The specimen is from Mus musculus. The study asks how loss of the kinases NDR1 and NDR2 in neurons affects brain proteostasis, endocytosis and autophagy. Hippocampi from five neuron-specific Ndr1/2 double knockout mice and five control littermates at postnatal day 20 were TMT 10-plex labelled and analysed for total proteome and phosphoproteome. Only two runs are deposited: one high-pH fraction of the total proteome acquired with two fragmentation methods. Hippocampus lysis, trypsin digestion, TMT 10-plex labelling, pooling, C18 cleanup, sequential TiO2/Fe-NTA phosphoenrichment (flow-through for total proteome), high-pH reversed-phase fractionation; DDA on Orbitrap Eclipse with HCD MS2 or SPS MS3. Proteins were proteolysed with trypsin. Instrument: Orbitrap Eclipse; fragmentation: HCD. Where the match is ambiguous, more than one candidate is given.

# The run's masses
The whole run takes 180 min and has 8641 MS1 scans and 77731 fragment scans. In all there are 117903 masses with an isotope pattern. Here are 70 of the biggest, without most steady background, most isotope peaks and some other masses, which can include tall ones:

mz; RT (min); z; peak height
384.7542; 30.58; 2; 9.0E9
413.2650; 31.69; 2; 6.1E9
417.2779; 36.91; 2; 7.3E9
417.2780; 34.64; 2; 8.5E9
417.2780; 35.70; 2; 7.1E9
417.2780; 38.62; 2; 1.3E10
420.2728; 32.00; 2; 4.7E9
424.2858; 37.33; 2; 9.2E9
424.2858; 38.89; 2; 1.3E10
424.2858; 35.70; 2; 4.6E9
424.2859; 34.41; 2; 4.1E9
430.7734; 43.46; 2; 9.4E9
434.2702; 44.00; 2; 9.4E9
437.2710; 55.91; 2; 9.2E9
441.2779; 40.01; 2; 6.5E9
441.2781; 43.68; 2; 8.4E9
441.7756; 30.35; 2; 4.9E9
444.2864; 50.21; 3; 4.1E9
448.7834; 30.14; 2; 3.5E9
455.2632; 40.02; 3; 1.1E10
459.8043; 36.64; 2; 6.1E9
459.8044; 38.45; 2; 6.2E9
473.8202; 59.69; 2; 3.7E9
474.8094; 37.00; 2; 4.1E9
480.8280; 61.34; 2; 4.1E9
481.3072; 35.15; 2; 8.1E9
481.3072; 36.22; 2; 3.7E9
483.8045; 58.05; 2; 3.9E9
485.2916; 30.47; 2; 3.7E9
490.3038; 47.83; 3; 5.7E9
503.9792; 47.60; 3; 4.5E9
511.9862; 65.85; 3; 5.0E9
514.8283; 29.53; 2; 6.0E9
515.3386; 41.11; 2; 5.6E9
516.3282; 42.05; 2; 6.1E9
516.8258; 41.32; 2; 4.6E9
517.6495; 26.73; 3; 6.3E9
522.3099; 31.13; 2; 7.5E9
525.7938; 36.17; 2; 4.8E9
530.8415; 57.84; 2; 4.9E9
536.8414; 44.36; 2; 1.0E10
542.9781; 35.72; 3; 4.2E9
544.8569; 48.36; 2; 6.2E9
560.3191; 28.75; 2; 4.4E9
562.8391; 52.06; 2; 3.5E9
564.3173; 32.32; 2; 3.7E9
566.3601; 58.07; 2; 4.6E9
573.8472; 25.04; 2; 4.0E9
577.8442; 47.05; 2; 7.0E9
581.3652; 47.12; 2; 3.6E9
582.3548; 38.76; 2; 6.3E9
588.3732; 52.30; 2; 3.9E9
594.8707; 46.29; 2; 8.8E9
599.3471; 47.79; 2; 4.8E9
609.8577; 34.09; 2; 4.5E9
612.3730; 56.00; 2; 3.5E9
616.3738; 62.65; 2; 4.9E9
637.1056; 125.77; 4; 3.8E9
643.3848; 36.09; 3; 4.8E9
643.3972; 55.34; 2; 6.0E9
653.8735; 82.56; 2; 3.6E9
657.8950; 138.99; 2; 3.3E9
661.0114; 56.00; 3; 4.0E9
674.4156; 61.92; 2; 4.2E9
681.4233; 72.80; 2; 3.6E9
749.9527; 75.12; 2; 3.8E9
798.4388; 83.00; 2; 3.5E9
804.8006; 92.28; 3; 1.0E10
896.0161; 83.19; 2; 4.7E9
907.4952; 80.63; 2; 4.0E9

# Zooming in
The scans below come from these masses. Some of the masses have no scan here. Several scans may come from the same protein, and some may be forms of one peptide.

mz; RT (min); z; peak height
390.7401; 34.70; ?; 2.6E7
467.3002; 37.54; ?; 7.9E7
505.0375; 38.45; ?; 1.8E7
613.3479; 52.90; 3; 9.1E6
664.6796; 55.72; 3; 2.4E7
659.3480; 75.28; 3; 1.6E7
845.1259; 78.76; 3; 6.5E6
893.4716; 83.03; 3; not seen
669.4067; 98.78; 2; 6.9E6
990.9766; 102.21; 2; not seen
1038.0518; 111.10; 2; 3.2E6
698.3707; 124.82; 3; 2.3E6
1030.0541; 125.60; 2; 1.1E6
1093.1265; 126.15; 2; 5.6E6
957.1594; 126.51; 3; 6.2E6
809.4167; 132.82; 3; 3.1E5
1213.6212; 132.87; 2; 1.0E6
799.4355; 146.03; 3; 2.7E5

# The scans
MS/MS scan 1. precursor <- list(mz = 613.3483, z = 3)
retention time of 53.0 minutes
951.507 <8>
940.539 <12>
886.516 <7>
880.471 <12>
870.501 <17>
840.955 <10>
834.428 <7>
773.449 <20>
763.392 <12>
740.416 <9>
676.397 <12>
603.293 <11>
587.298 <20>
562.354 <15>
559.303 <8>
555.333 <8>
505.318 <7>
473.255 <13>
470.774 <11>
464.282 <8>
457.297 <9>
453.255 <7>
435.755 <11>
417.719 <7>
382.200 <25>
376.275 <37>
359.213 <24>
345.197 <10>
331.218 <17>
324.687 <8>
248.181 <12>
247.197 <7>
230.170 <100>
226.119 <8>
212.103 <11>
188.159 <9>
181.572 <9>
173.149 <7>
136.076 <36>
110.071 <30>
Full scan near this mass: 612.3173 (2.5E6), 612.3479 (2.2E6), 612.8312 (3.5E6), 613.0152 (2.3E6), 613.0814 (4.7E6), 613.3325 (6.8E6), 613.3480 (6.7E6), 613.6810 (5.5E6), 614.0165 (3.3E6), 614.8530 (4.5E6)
Peaks accounted for:
| m/z | ion |
|---|---|
| 226.119 | internal-GAP |
| 230.170 | intact tag |
| 331.218 | a_1 |
| 359.213 | b_1 |
| 376.275 | y_1 |
| 435.755 | y_5++ |
| 555.333 | b_3 |
| 562.354 | y_2 |
| 676.397 | y_3 |
| 740.416 | y_11++ |
| 773.449 | y_4 |
| 870.501 | y_5 |
| 880.471 | b_6-NH3 |
| 951.507 | b_7-NH3 |
What it could be: {"(tmt)-EPVREGAPPNWK(tmt)": 0.99}
Source protein: Actin-like protein 6B (Actl6b, Q99MR0)

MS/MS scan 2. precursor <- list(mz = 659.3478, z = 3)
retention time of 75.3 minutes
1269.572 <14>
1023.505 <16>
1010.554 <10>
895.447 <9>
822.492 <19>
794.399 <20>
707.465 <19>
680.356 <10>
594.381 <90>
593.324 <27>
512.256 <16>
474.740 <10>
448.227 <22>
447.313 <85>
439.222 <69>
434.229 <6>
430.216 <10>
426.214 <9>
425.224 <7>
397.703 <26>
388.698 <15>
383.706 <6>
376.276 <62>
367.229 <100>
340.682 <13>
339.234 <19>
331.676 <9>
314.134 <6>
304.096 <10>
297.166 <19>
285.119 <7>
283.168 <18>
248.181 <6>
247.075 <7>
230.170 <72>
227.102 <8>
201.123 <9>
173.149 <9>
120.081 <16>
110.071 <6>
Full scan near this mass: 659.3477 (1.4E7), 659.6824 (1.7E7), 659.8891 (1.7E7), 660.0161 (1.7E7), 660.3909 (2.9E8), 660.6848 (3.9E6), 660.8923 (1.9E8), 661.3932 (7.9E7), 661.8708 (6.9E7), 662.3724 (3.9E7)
Peaks accounted for:
| m/z | ion |
|---|---|
| 110.071 | immonium H |
| 120.081 | immonium F |
| 227.102 | internal-PE |
| 230.170 | intact tag |
| 247.075 | internal-MD |
| 297.166 | b_3++ |
| 304.096 | internal-GMD |
| 314.134 | internal-PES |
| 331.676 | b_4-H2O++ |
| 339.234 | a_1 |
| 340.682 | b_4++ |
| 367.229 | b_1 |
| 376.276 | y_1 |
| 388.698 | b_5-H2O++ |
| 397.703 | b_5++ |
| 439.222 | b_6-H2O++ |
| 447.313 | y_2 |
| 448.227 | b_6++ |
| 474.740 | b_7-H2O++ |
| 512.256 | b_8++ |
| 593.324 | b_3 |
| 594.381 | y_3 |
| 680.356 | b_4 |
| 707.465 | y_4 |
| 794.399 | b_5 |
| 822.492 | y_5 |
| 895.447 | b_6 |
| 1010.554 | y_7 |
| 1023.505 | b_8 |
| 1269.572 | b_10 |
What it could be: {"(tmt)-HPESNTAGMDIFAK(tmt)": 0.99}
Source protein: Chloride intracellular channel protein 4 (Clic4, Q9QYB1)

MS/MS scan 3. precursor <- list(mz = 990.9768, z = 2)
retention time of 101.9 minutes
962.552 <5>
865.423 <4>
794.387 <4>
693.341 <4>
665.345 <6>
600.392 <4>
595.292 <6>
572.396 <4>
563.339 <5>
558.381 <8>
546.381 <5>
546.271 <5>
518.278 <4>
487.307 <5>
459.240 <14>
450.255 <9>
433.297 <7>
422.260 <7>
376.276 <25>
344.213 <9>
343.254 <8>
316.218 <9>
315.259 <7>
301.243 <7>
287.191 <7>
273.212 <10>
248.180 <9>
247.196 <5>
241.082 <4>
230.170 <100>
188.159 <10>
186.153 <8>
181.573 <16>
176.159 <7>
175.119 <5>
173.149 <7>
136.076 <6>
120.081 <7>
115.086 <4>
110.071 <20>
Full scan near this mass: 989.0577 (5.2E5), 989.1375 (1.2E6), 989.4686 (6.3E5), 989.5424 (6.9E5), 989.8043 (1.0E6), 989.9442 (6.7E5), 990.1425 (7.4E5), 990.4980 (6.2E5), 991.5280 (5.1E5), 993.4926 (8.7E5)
Peaks accounted for: no ion series assigned
What it could be: no peptide assigned

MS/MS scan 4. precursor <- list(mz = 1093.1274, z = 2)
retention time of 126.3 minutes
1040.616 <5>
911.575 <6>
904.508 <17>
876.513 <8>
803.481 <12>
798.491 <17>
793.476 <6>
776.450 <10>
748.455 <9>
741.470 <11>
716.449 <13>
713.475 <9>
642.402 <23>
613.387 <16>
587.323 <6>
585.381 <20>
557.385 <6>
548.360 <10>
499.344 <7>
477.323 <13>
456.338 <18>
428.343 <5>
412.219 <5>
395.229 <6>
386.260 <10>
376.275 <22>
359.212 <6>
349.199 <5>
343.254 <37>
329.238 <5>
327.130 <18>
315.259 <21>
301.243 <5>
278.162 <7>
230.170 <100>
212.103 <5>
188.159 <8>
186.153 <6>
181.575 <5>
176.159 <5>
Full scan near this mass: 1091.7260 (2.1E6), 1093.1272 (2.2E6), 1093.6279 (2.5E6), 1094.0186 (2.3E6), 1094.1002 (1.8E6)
Peaks accounted for:
| m/z | ion |
|---|---|
| 230.170 | intact tag |
| 315.259 | a_1 |
| 343.254 | b_1 |
| 376.275 | y_1 |
| 428.343 | a_2 |
| 456.338 | b_2 |
| 477.323 | y_2 |
| 548.360 | y_3 |
| 557.385 | a_3 |
| 585.381 | b_3 |
| 642.402 | b_4 |
| 713.475 | a_5 |
| 716.449 | y_5 |
| 741.470 | b_5 |
| 798.491 | b_6 |
| 803.481 | y_6 |
| 911.575 | b_7 |
| 1040.616 | b_8 |
What it could be: {"(tmt)-LLEGVGLENLDSPAATK(tmt)": 0.99}
Source protein: DnaJ heat shock protein family (Hsp40) member C13 (Dnajc13, D4AFX7)

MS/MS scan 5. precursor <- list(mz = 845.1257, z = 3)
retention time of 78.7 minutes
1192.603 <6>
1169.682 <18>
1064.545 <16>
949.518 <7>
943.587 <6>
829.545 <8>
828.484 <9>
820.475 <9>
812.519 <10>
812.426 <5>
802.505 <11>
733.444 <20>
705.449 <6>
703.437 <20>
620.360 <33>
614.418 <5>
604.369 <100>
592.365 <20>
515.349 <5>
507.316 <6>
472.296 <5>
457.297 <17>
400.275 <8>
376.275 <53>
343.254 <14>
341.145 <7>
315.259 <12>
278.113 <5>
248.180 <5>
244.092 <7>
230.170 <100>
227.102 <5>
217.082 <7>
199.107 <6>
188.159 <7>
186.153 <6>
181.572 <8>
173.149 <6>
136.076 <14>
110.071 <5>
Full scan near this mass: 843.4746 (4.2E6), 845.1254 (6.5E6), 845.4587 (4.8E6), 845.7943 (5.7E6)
Peaks accounted for:
| m/z | ion |
|---|---|
| 136.076 | immonium Y |
| 199.107 | internal-TP |
| 217.082 | internal-SE |
| 227.102 | internal-PE |
| 230.170 | intact tag |
| 244.092 | internal-DQ |
| 278.113 | internal-GGY |
| 315.259 | a_1 |
| 341.145 | internal-PEN |
| 343.254 | b_1 |
| 376.275 | y_1 |
| 400.275 | b_2 |
| 457.297 | b_3 |
| 472.296 | y_6++ |
| 515.349 | y_2-NH3 |
| 592.365 | a_4 |
| 614.418 | y_3-NH3 |
| 620.360 | b_4 |
| 705.449 | a_5 |
| 733.444 | b_5 |
| 812.519 | y_5-NH3 |
| 820.475 | b_6 |
| 829.545 | y_5 |
| 943.587 | y_6 |
| 949.518 | b_7 |
| 1064.545 | b_8 |
| 1169.682 | y_8 |
| 1192.603 | b_9 |
What it could be: {"(tmt)-LGGYLSEDQATPENPTVRK(tmt)": 0.99}
Source protein: DnaJ heat shock protein family (Hsp40) member C13 (Dnajc13, D4AFX7)

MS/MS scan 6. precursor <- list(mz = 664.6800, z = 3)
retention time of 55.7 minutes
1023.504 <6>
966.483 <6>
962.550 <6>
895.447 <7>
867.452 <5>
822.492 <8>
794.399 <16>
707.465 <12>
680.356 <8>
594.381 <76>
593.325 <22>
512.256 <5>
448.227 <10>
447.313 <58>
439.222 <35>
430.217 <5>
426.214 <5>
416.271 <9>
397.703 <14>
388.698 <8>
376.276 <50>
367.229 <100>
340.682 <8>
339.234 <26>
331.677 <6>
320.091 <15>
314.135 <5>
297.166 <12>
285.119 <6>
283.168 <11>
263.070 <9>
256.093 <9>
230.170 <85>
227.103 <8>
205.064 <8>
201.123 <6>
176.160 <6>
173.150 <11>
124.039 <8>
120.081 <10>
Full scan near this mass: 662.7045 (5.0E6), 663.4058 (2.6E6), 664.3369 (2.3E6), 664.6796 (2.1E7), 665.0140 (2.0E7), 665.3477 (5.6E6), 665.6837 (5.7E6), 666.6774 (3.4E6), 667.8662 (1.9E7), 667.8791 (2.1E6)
Relative to scan 2, this peptide measures about 16.00 Da heavier. The peaks in common include that scan's b_6++, b_8, b_8++, y_1, y_2, y_3, y_4 and y_5.
Peaks accounted for:
| m/z | ion |
|---|---|
| 120.081 | immonium F |
| 205.064 | internal-GM(ox) |
| 227.103 | internal-PE |
| 230.170 | intact tag |
| 263.070 | internal-M(ox)D |
| 297.166 | b_3++ |
| 314.135 | internal-PES |
| 320.091 | internal-GM(ox)D |
| 331.677 | b_4-H2O++ |
| 339.234 | a_1 |
| 340.682 | b_4++ |
| 367.229 | b_1 |
| 376.276 | y_1 |
| 388.698 | b_5-H2O++ |
| 397.703 | b_5++ |
| 439.222 | b_6-H2O++ |
| 447.313 | y_2 |
| 448.227 | b_6++ |
| 512.256 | b_8++ |
| 593.325 | b_3 |
| 594.381 | y_3 |
| 680.356 | b_4 |
| 707.465 | y_4 |
| 794.399 | b_5 |
| 822.492 | y_5 |
| 867.452 | a_6 |
| 895.447 | b_6 |
| 962.550 | y_7-CH4SO |
| 966.483 | b_7 |
| 1023.504 | b_8 |
What it could be: {"(tmt)-HPESNTAGM(ox)DIFAK(tmt)": 0.99}
Source protein: Chloride intracellular channel protein 4 (Clic4, Q9QYB1)

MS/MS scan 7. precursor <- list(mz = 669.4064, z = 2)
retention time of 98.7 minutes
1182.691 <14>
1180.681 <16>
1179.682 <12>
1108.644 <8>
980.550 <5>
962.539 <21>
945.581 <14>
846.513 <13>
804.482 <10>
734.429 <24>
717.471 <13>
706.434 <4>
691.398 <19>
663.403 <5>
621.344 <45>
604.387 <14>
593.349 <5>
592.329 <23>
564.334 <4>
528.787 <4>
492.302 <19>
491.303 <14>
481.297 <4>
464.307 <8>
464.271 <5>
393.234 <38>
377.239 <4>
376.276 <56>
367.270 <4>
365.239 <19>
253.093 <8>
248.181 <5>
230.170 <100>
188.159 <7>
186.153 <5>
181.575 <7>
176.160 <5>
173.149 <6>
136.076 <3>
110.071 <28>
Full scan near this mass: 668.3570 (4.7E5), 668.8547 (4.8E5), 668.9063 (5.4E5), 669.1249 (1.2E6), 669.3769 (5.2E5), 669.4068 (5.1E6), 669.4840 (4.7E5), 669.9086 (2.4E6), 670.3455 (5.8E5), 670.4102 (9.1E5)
Peaks accounted for:
| m/z | ion |
|---|---|
| 136.076 | immonium Y |
| 230.170 | intact tag |
| 365.239 | a_1 |
| 376.276 | y_1 |
| 393.234 | b_1 |
| 464.307 | a_2 |
| 491.303 | y_2 |
| 492.302 | b_2 |
| 593.349 | a_3 |
| 604.387 | y_3 |
| 621.344 | b_3 |
| 706.434 | a_4 |
| 717.471 | y_4 |
| 734.429 | b_4 |
| 846.513 | y_5 |
| 945.581 | y_6 |
| 962.539 | b_6 |
What it could be: {"(tmt)-YVELLDK(tmt)": 0.99}
Source protein: AP-1 complex subunit sigma-1A (Ap1s1, P61967) (or a close relative)

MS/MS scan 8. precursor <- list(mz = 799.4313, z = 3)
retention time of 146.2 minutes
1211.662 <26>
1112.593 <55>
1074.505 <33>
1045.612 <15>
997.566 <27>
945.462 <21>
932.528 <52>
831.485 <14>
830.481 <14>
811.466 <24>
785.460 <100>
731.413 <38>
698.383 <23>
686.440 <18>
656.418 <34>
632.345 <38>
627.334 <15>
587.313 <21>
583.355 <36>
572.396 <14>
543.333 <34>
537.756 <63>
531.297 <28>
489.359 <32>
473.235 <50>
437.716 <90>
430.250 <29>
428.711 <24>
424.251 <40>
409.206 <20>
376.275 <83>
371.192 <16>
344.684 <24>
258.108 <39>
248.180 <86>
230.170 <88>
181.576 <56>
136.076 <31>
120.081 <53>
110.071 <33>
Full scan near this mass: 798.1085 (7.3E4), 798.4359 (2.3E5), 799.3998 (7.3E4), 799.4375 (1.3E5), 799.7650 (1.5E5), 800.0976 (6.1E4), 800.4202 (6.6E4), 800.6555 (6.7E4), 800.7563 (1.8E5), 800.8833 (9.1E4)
Peaks accounted for:
| m/z | ion |
|---|---|
| 120.081 | immonium F |
| 230.170 | intact tag |
| 376.275 | y_1 |
| 430.250 | b_2 |
| 489.359 | y_2 |
| 543.333 | b_3 |
| 572.396 | y_3-CH4SO |
| 656.418 | b_4 |
| 686.440 | y_4-CH4SO |
| 785.460 | b_5 |
| 932.528 | b_6 |
| 1045.612 | b_7 |
What it could be: {"(tmt)-AELLEFLESQQENM(ox)IK(tmt)": 0.99}
Source protein: DnaJ heat shock protein family (Hsp40) member C13 (Dnajc13, D4AFX7)

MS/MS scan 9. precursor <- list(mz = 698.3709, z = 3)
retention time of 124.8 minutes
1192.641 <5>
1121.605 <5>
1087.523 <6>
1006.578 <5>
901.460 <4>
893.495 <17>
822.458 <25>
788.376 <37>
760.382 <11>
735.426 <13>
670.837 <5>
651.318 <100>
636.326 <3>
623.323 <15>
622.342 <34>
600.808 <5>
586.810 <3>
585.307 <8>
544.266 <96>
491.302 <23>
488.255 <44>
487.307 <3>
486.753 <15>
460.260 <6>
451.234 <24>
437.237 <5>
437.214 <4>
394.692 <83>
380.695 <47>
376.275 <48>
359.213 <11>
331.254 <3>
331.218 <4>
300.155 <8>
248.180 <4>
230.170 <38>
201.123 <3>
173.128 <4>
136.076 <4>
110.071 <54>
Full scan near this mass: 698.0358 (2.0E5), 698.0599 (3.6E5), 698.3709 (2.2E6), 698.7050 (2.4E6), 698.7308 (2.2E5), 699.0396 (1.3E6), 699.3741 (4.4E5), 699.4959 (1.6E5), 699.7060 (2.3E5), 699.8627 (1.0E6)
Peaks accounted for:
| m/z | ion |
|---|---|
| 110.071 | immonium H |
| 136.076 | immonium Y |
| 173.128 | internal-SL-CO |
| 201.123 | internal-SL |
| 230.170 | intact tag |
| 300.155 | internal-LAD |
| 331.218 | a_1 |
| 359.213 | b_1 |
| 376.275 | y_1 |
| 394.692 | b_4++ |
| 437.214 | internal-HLAD |
| 451.234 | b_5++ |
| 460.260 | a_2 |
| 486.753 | b_6++ |
| 488.255 | b_2 |
| 491.302 | y_2 |
| 544.266 | b_7++ |
| 600.808 | b_8++ |
| 622.342 | y_3 |
| 623.323 | a_3 |
| 636.326 | b_9++ |
| 651.318 | b_3 |
| 670.837 | b_10-H2O++ |
| 735.426 | y_4 |
| 760.382 | a_4 |
| 788.376 | b_4 |
| 822.458 | y_5 |
| 893.495 | y_6 |
| 901.460 | b_5 |
| 1006.578 | y_7 |
| 1087.523 | b_7 |
| 1121.605 | y_8 |
| 1192.641 | y_9 |
What it could be: {"(tmt)-EEYHLADLASLMDK(tmt)": 0.99}
Source protein: Small ribosomal subunit protein mS27 (Mrps27, Q8BK72)

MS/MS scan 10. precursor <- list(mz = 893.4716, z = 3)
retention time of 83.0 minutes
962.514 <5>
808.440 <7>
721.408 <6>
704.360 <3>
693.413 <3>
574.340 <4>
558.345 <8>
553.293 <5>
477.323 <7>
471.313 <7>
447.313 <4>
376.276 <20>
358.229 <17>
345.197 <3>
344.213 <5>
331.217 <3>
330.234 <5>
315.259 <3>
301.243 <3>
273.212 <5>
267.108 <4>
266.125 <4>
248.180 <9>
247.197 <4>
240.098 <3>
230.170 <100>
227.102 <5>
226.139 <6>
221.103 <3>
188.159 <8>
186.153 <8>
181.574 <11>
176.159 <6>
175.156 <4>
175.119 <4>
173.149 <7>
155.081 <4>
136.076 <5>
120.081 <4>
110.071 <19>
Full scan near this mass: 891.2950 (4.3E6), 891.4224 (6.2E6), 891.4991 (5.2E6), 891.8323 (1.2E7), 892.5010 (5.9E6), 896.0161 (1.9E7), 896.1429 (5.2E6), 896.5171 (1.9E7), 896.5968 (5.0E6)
Peaks accounted for: no ion series assigned
What it could be: none found

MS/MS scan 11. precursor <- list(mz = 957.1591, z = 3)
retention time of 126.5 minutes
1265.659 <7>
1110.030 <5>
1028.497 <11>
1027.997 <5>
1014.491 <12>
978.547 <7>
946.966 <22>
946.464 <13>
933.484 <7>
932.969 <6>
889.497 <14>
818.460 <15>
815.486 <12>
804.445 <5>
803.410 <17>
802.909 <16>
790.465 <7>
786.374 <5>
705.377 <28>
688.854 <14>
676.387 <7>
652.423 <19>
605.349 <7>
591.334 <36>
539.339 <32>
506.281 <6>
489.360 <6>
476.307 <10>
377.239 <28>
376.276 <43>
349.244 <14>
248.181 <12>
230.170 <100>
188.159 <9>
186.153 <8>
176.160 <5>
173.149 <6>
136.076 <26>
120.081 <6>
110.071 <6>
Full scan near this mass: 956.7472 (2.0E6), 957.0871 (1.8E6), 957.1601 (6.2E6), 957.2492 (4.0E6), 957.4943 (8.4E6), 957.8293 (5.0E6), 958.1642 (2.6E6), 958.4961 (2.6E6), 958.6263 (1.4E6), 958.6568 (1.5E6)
Peaks accounted for:
| m/z | ion |
|---|---|
| 120.081 | immonium F |
| 136.076 | immonium Y |
| 230.170 | intact tag |
| 349.244 | a_1 |
| 376.276 | y_1 |
| 377.239 | b_1 |
| 476.307 | b_2 |
| 539.339 | y_2 |
| 591.334 | b_3 |
| 652.423 | y_3 |
| 688.854 | b_10++ |
| 705.377 | b_4 |
| 790.465 | a_5 |
| 802.909 | b_12++ |
| 803.410 | b_12++ iso1 |
| 815.486 | y_4 |
| 818.460 | b_5 |
| 889.497 | b_6 |
| 946.464 | b_15++ |
| 946.966 | b_15++ iso1 |
| 978.547 | y_5 |
| 1027.997 | b_16++ |
| 1028.497 | b_16++ iso1 |
| 1265.659 | y_8 |
What it could be: {"(tmt)-FVDNIASREDLDSAEYYLYK(tmt)": 0.99}
Source protein: Small ribosomal subunit protein mS27 (Mrps27, Q8BK72)

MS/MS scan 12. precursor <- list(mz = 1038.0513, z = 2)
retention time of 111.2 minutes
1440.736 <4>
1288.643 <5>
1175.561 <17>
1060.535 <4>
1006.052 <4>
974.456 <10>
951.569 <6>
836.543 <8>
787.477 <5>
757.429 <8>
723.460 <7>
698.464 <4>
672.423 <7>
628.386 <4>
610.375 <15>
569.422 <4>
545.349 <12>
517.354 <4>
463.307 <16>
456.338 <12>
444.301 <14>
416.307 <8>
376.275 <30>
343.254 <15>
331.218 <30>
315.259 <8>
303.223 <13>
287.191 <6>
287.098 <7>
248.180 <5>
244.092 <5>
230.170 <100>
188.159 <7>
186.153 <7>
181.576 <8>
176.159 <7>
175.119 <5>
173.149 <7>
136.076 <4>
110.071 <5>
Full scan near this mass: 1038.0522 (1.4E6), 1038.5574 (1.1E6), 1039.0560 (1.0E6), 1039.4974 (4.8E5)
Peaks accounted for:
| m/z | ion |
|---|---|
| 230.170 | intact tag |
| 303.223 | a_1 |
| 331.218 | b_1 |
| 376.275 | y_1 |
| 416.307 | a_2 |
| 444.301 | b_2 |
| 463.307 | y_2 |
| 517.354 | a_3 |
| 545.349 | b_3 |
| 610.375 | y_3 |
| 628.386 | b_4-CH4SO |
| 723.460 | y_4 |
| 757.429 | b_5-CH4SO |
| 836.543 | y_5 |
| 951.569 | y_6 |
| 1006.052 | parent-CH4SO++ |
| 1060.535 | b_8-CH4SO |
| 1175.561 | b_9-CH4SO |
| 1288.643 | b_10-CH4SO |
What it could be: {"(tmt)-TITM(ox)ETSDDLLFSK(tmt)": 0.99}
Source protein: DnaJ heat shock protein family (Hsp40) member C13 (Dnajc13, D4AFX7)

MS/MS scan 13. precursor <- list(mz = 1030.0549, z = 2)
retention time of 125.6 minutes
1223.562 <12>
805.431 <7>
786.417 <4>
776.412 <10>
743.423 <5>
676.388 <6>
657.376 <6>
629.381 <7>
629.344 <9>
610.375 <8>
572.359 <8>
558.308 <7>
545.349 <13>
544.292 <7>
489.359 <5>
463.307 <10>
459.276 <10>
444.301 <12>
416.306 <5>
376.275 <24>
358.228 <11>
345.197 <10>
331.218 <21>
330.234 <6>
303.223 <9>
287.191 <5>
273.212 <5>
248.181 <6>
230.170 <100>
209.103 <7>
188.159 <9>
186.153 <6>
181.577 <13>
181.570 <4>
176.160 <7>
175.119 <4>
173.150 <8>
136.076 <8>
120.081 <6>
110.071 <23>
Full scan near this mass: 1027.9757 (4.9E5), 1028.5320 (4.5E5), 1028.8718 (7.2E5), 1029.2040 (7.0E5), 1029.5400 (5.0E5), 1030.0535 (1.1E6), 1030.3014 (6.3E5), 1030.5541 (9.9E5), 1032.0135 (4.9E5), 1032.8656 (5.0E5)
Compared with scan 12, the neutral mass is about 15.99 Da lighter. Shared peaks include scan 12's b_1, b_2, b_3, y_1, y_2 and y_3.
Peaks accounted for:
| m/z | ion |
|---|---|
| 120.081 | immonium F |
| 230.170 | intact tag |
| 303.223 | a_1 |
| 331.218 | b_1 |
| 376.275 | y_1 |
| 416.306 | a_2 |
| 444.301 | b_2 |
| 463.307 | y_2 |
| 545.349 | b_3 |
| 610.375 | y_3 |
| 676.388 | b_4 |
| 805.431 | b_5 |
| 1223.562 | b_9 |
What it could be: {"(tmt)-TITMETSDDLLFSK(tmt)": 0.99}
Source protein: DnaJ heat shock protein family (Hsp40) member C13 (Dnajc13, D4AFX7)

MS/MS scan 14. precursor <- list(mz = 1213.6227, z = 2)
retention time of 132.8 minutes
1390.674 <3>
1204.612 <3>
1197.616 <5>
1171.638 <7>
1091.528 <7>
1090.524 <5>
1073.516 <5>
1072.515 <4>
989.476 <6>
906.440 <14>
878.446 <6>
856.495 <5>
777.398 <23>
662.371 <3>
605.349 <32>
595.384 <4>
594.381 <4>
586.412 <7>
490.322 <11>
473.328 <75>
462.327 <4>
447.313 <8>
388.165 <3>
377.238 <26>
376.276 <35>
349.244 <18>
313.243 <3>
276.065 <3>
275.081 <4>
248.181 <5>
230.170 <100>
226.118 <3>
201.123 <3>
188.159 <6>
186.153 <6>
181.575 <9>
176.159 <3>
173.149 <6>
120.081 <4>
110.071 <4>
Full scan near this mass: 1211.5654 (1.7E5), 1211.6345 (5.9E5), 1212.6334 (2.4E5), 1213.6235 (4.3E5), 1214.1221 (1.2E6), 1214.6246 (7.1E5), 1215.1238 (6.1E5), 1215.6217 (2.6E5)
Peaks accounted for:
| m/z | ion |
|---|---|
| 120.081 | immonium F |
| 230.170 | intact tag |
| 275.081 | internal-C(cam)N |
| 276.065 | internal-DC(cam) |
| 349.244 | a_1 |
| 376.276 | y_1 |
| 377.238 | b_1 |
| 388.165 | internal-C(cam)NL |
| 462.327 | a_2 |
| 473.328 | y_2 |
| 490.322 | b_2 |
| 586.412 | y_3 |
| 605.349 | b_3 |
| 662.371 | b_4 |
| 777.398 | b_5 |
| 878.446 | a_6 |
| 906.440 | b_6 |
| 989.476 | b_7-CH4SO |
| 1090.524 | b_8-CH4SO |
| 1204.612 | parent-H2O++ |
What it could be: {"(tmt)-FLDGDEM(ox)TLADC(cam)NLLPK(tmt)": 0.99}
Source protein: Chloride intracellular channel protein 4 (Clic4, Q9QYB1)

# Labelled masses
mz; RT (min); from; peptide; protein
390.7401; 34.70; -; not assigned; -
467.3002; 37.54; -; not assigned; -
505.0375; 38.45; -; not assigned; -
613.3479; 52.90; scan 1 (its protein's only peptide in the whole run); (tmt)-EPVREGAPPNWK(tmt); Actl6b (rests on one peptide)
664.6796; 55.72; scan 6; (tmt)-HPESNTAGM(ox)DIFAK(tmt); Clic4
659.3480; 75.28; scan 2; (tmt)-HPESNTAGMDIFAK(tmt); Clic4
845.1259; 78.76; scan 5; (tmt)-LGGYLSEDQATPENPTVRK(tmt); Dnajc13
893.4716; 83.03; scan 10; not assigned; -
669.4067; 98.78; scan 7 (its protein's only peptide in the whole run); (tmt)-YVELLDK(tmt); Ap1s1 (or a close relative) (rests on one peptide)
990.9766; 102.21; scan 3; not assigned; -
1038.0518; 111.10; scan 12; (tmt)-TITM(ox)ETSDDLLFSK(tmt); Dnajc13
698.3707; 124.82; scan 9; (tmt)-EEYHLADLASLMDK(tmt); Mrps27
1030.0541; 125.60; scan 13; (tmt)-TITMETSDDLLFSK(tmt); Dnajc13
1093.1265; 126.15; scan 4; (tmt)-LLEGVGLENLDSPAATK(tmt); Dnajc13
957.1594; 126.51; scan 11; (tmt)-FVDNIASREDLDSAEYYLYK(tmt); Mrps27
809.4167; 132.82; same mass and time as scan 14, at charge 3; (tmt)-FLDGDEM(ox)TLADC(cam)NLLPK(tmt); Clic4
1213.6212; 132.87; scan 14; (tmt)-FLDGDEM(ox)TLADC(cam)NLLPK(tmt); Clic4
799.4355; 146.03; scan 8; (tmt)-AELLEFLESQQENM(ox)IK(tmt); Dnajc13

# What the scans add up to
- Scans 2, 6 and 14: 2 peptides of Chloride intracellular channel protein 4 (Clic4, Q9QYB1). These scans cover residues 111-124 and 178-194 of its 253 residues.
- Scans 4, 5, 8, 12 and 13: 4 peptides of DnaJ heat shock protein family (Hsp40) member C13 (Dnajc13, D4AFX7). These scans cover residues 1406-1419, 1594-1612, 1655-1670 and 2145-2161 of its 2248 residues.
- Scans 9 and 11: 2 peptides of Small ribosomal subunit protein mS27 (Mrps27, Q8BK72). These scans cover residues 46-59 and 75-94 of its 415 residues.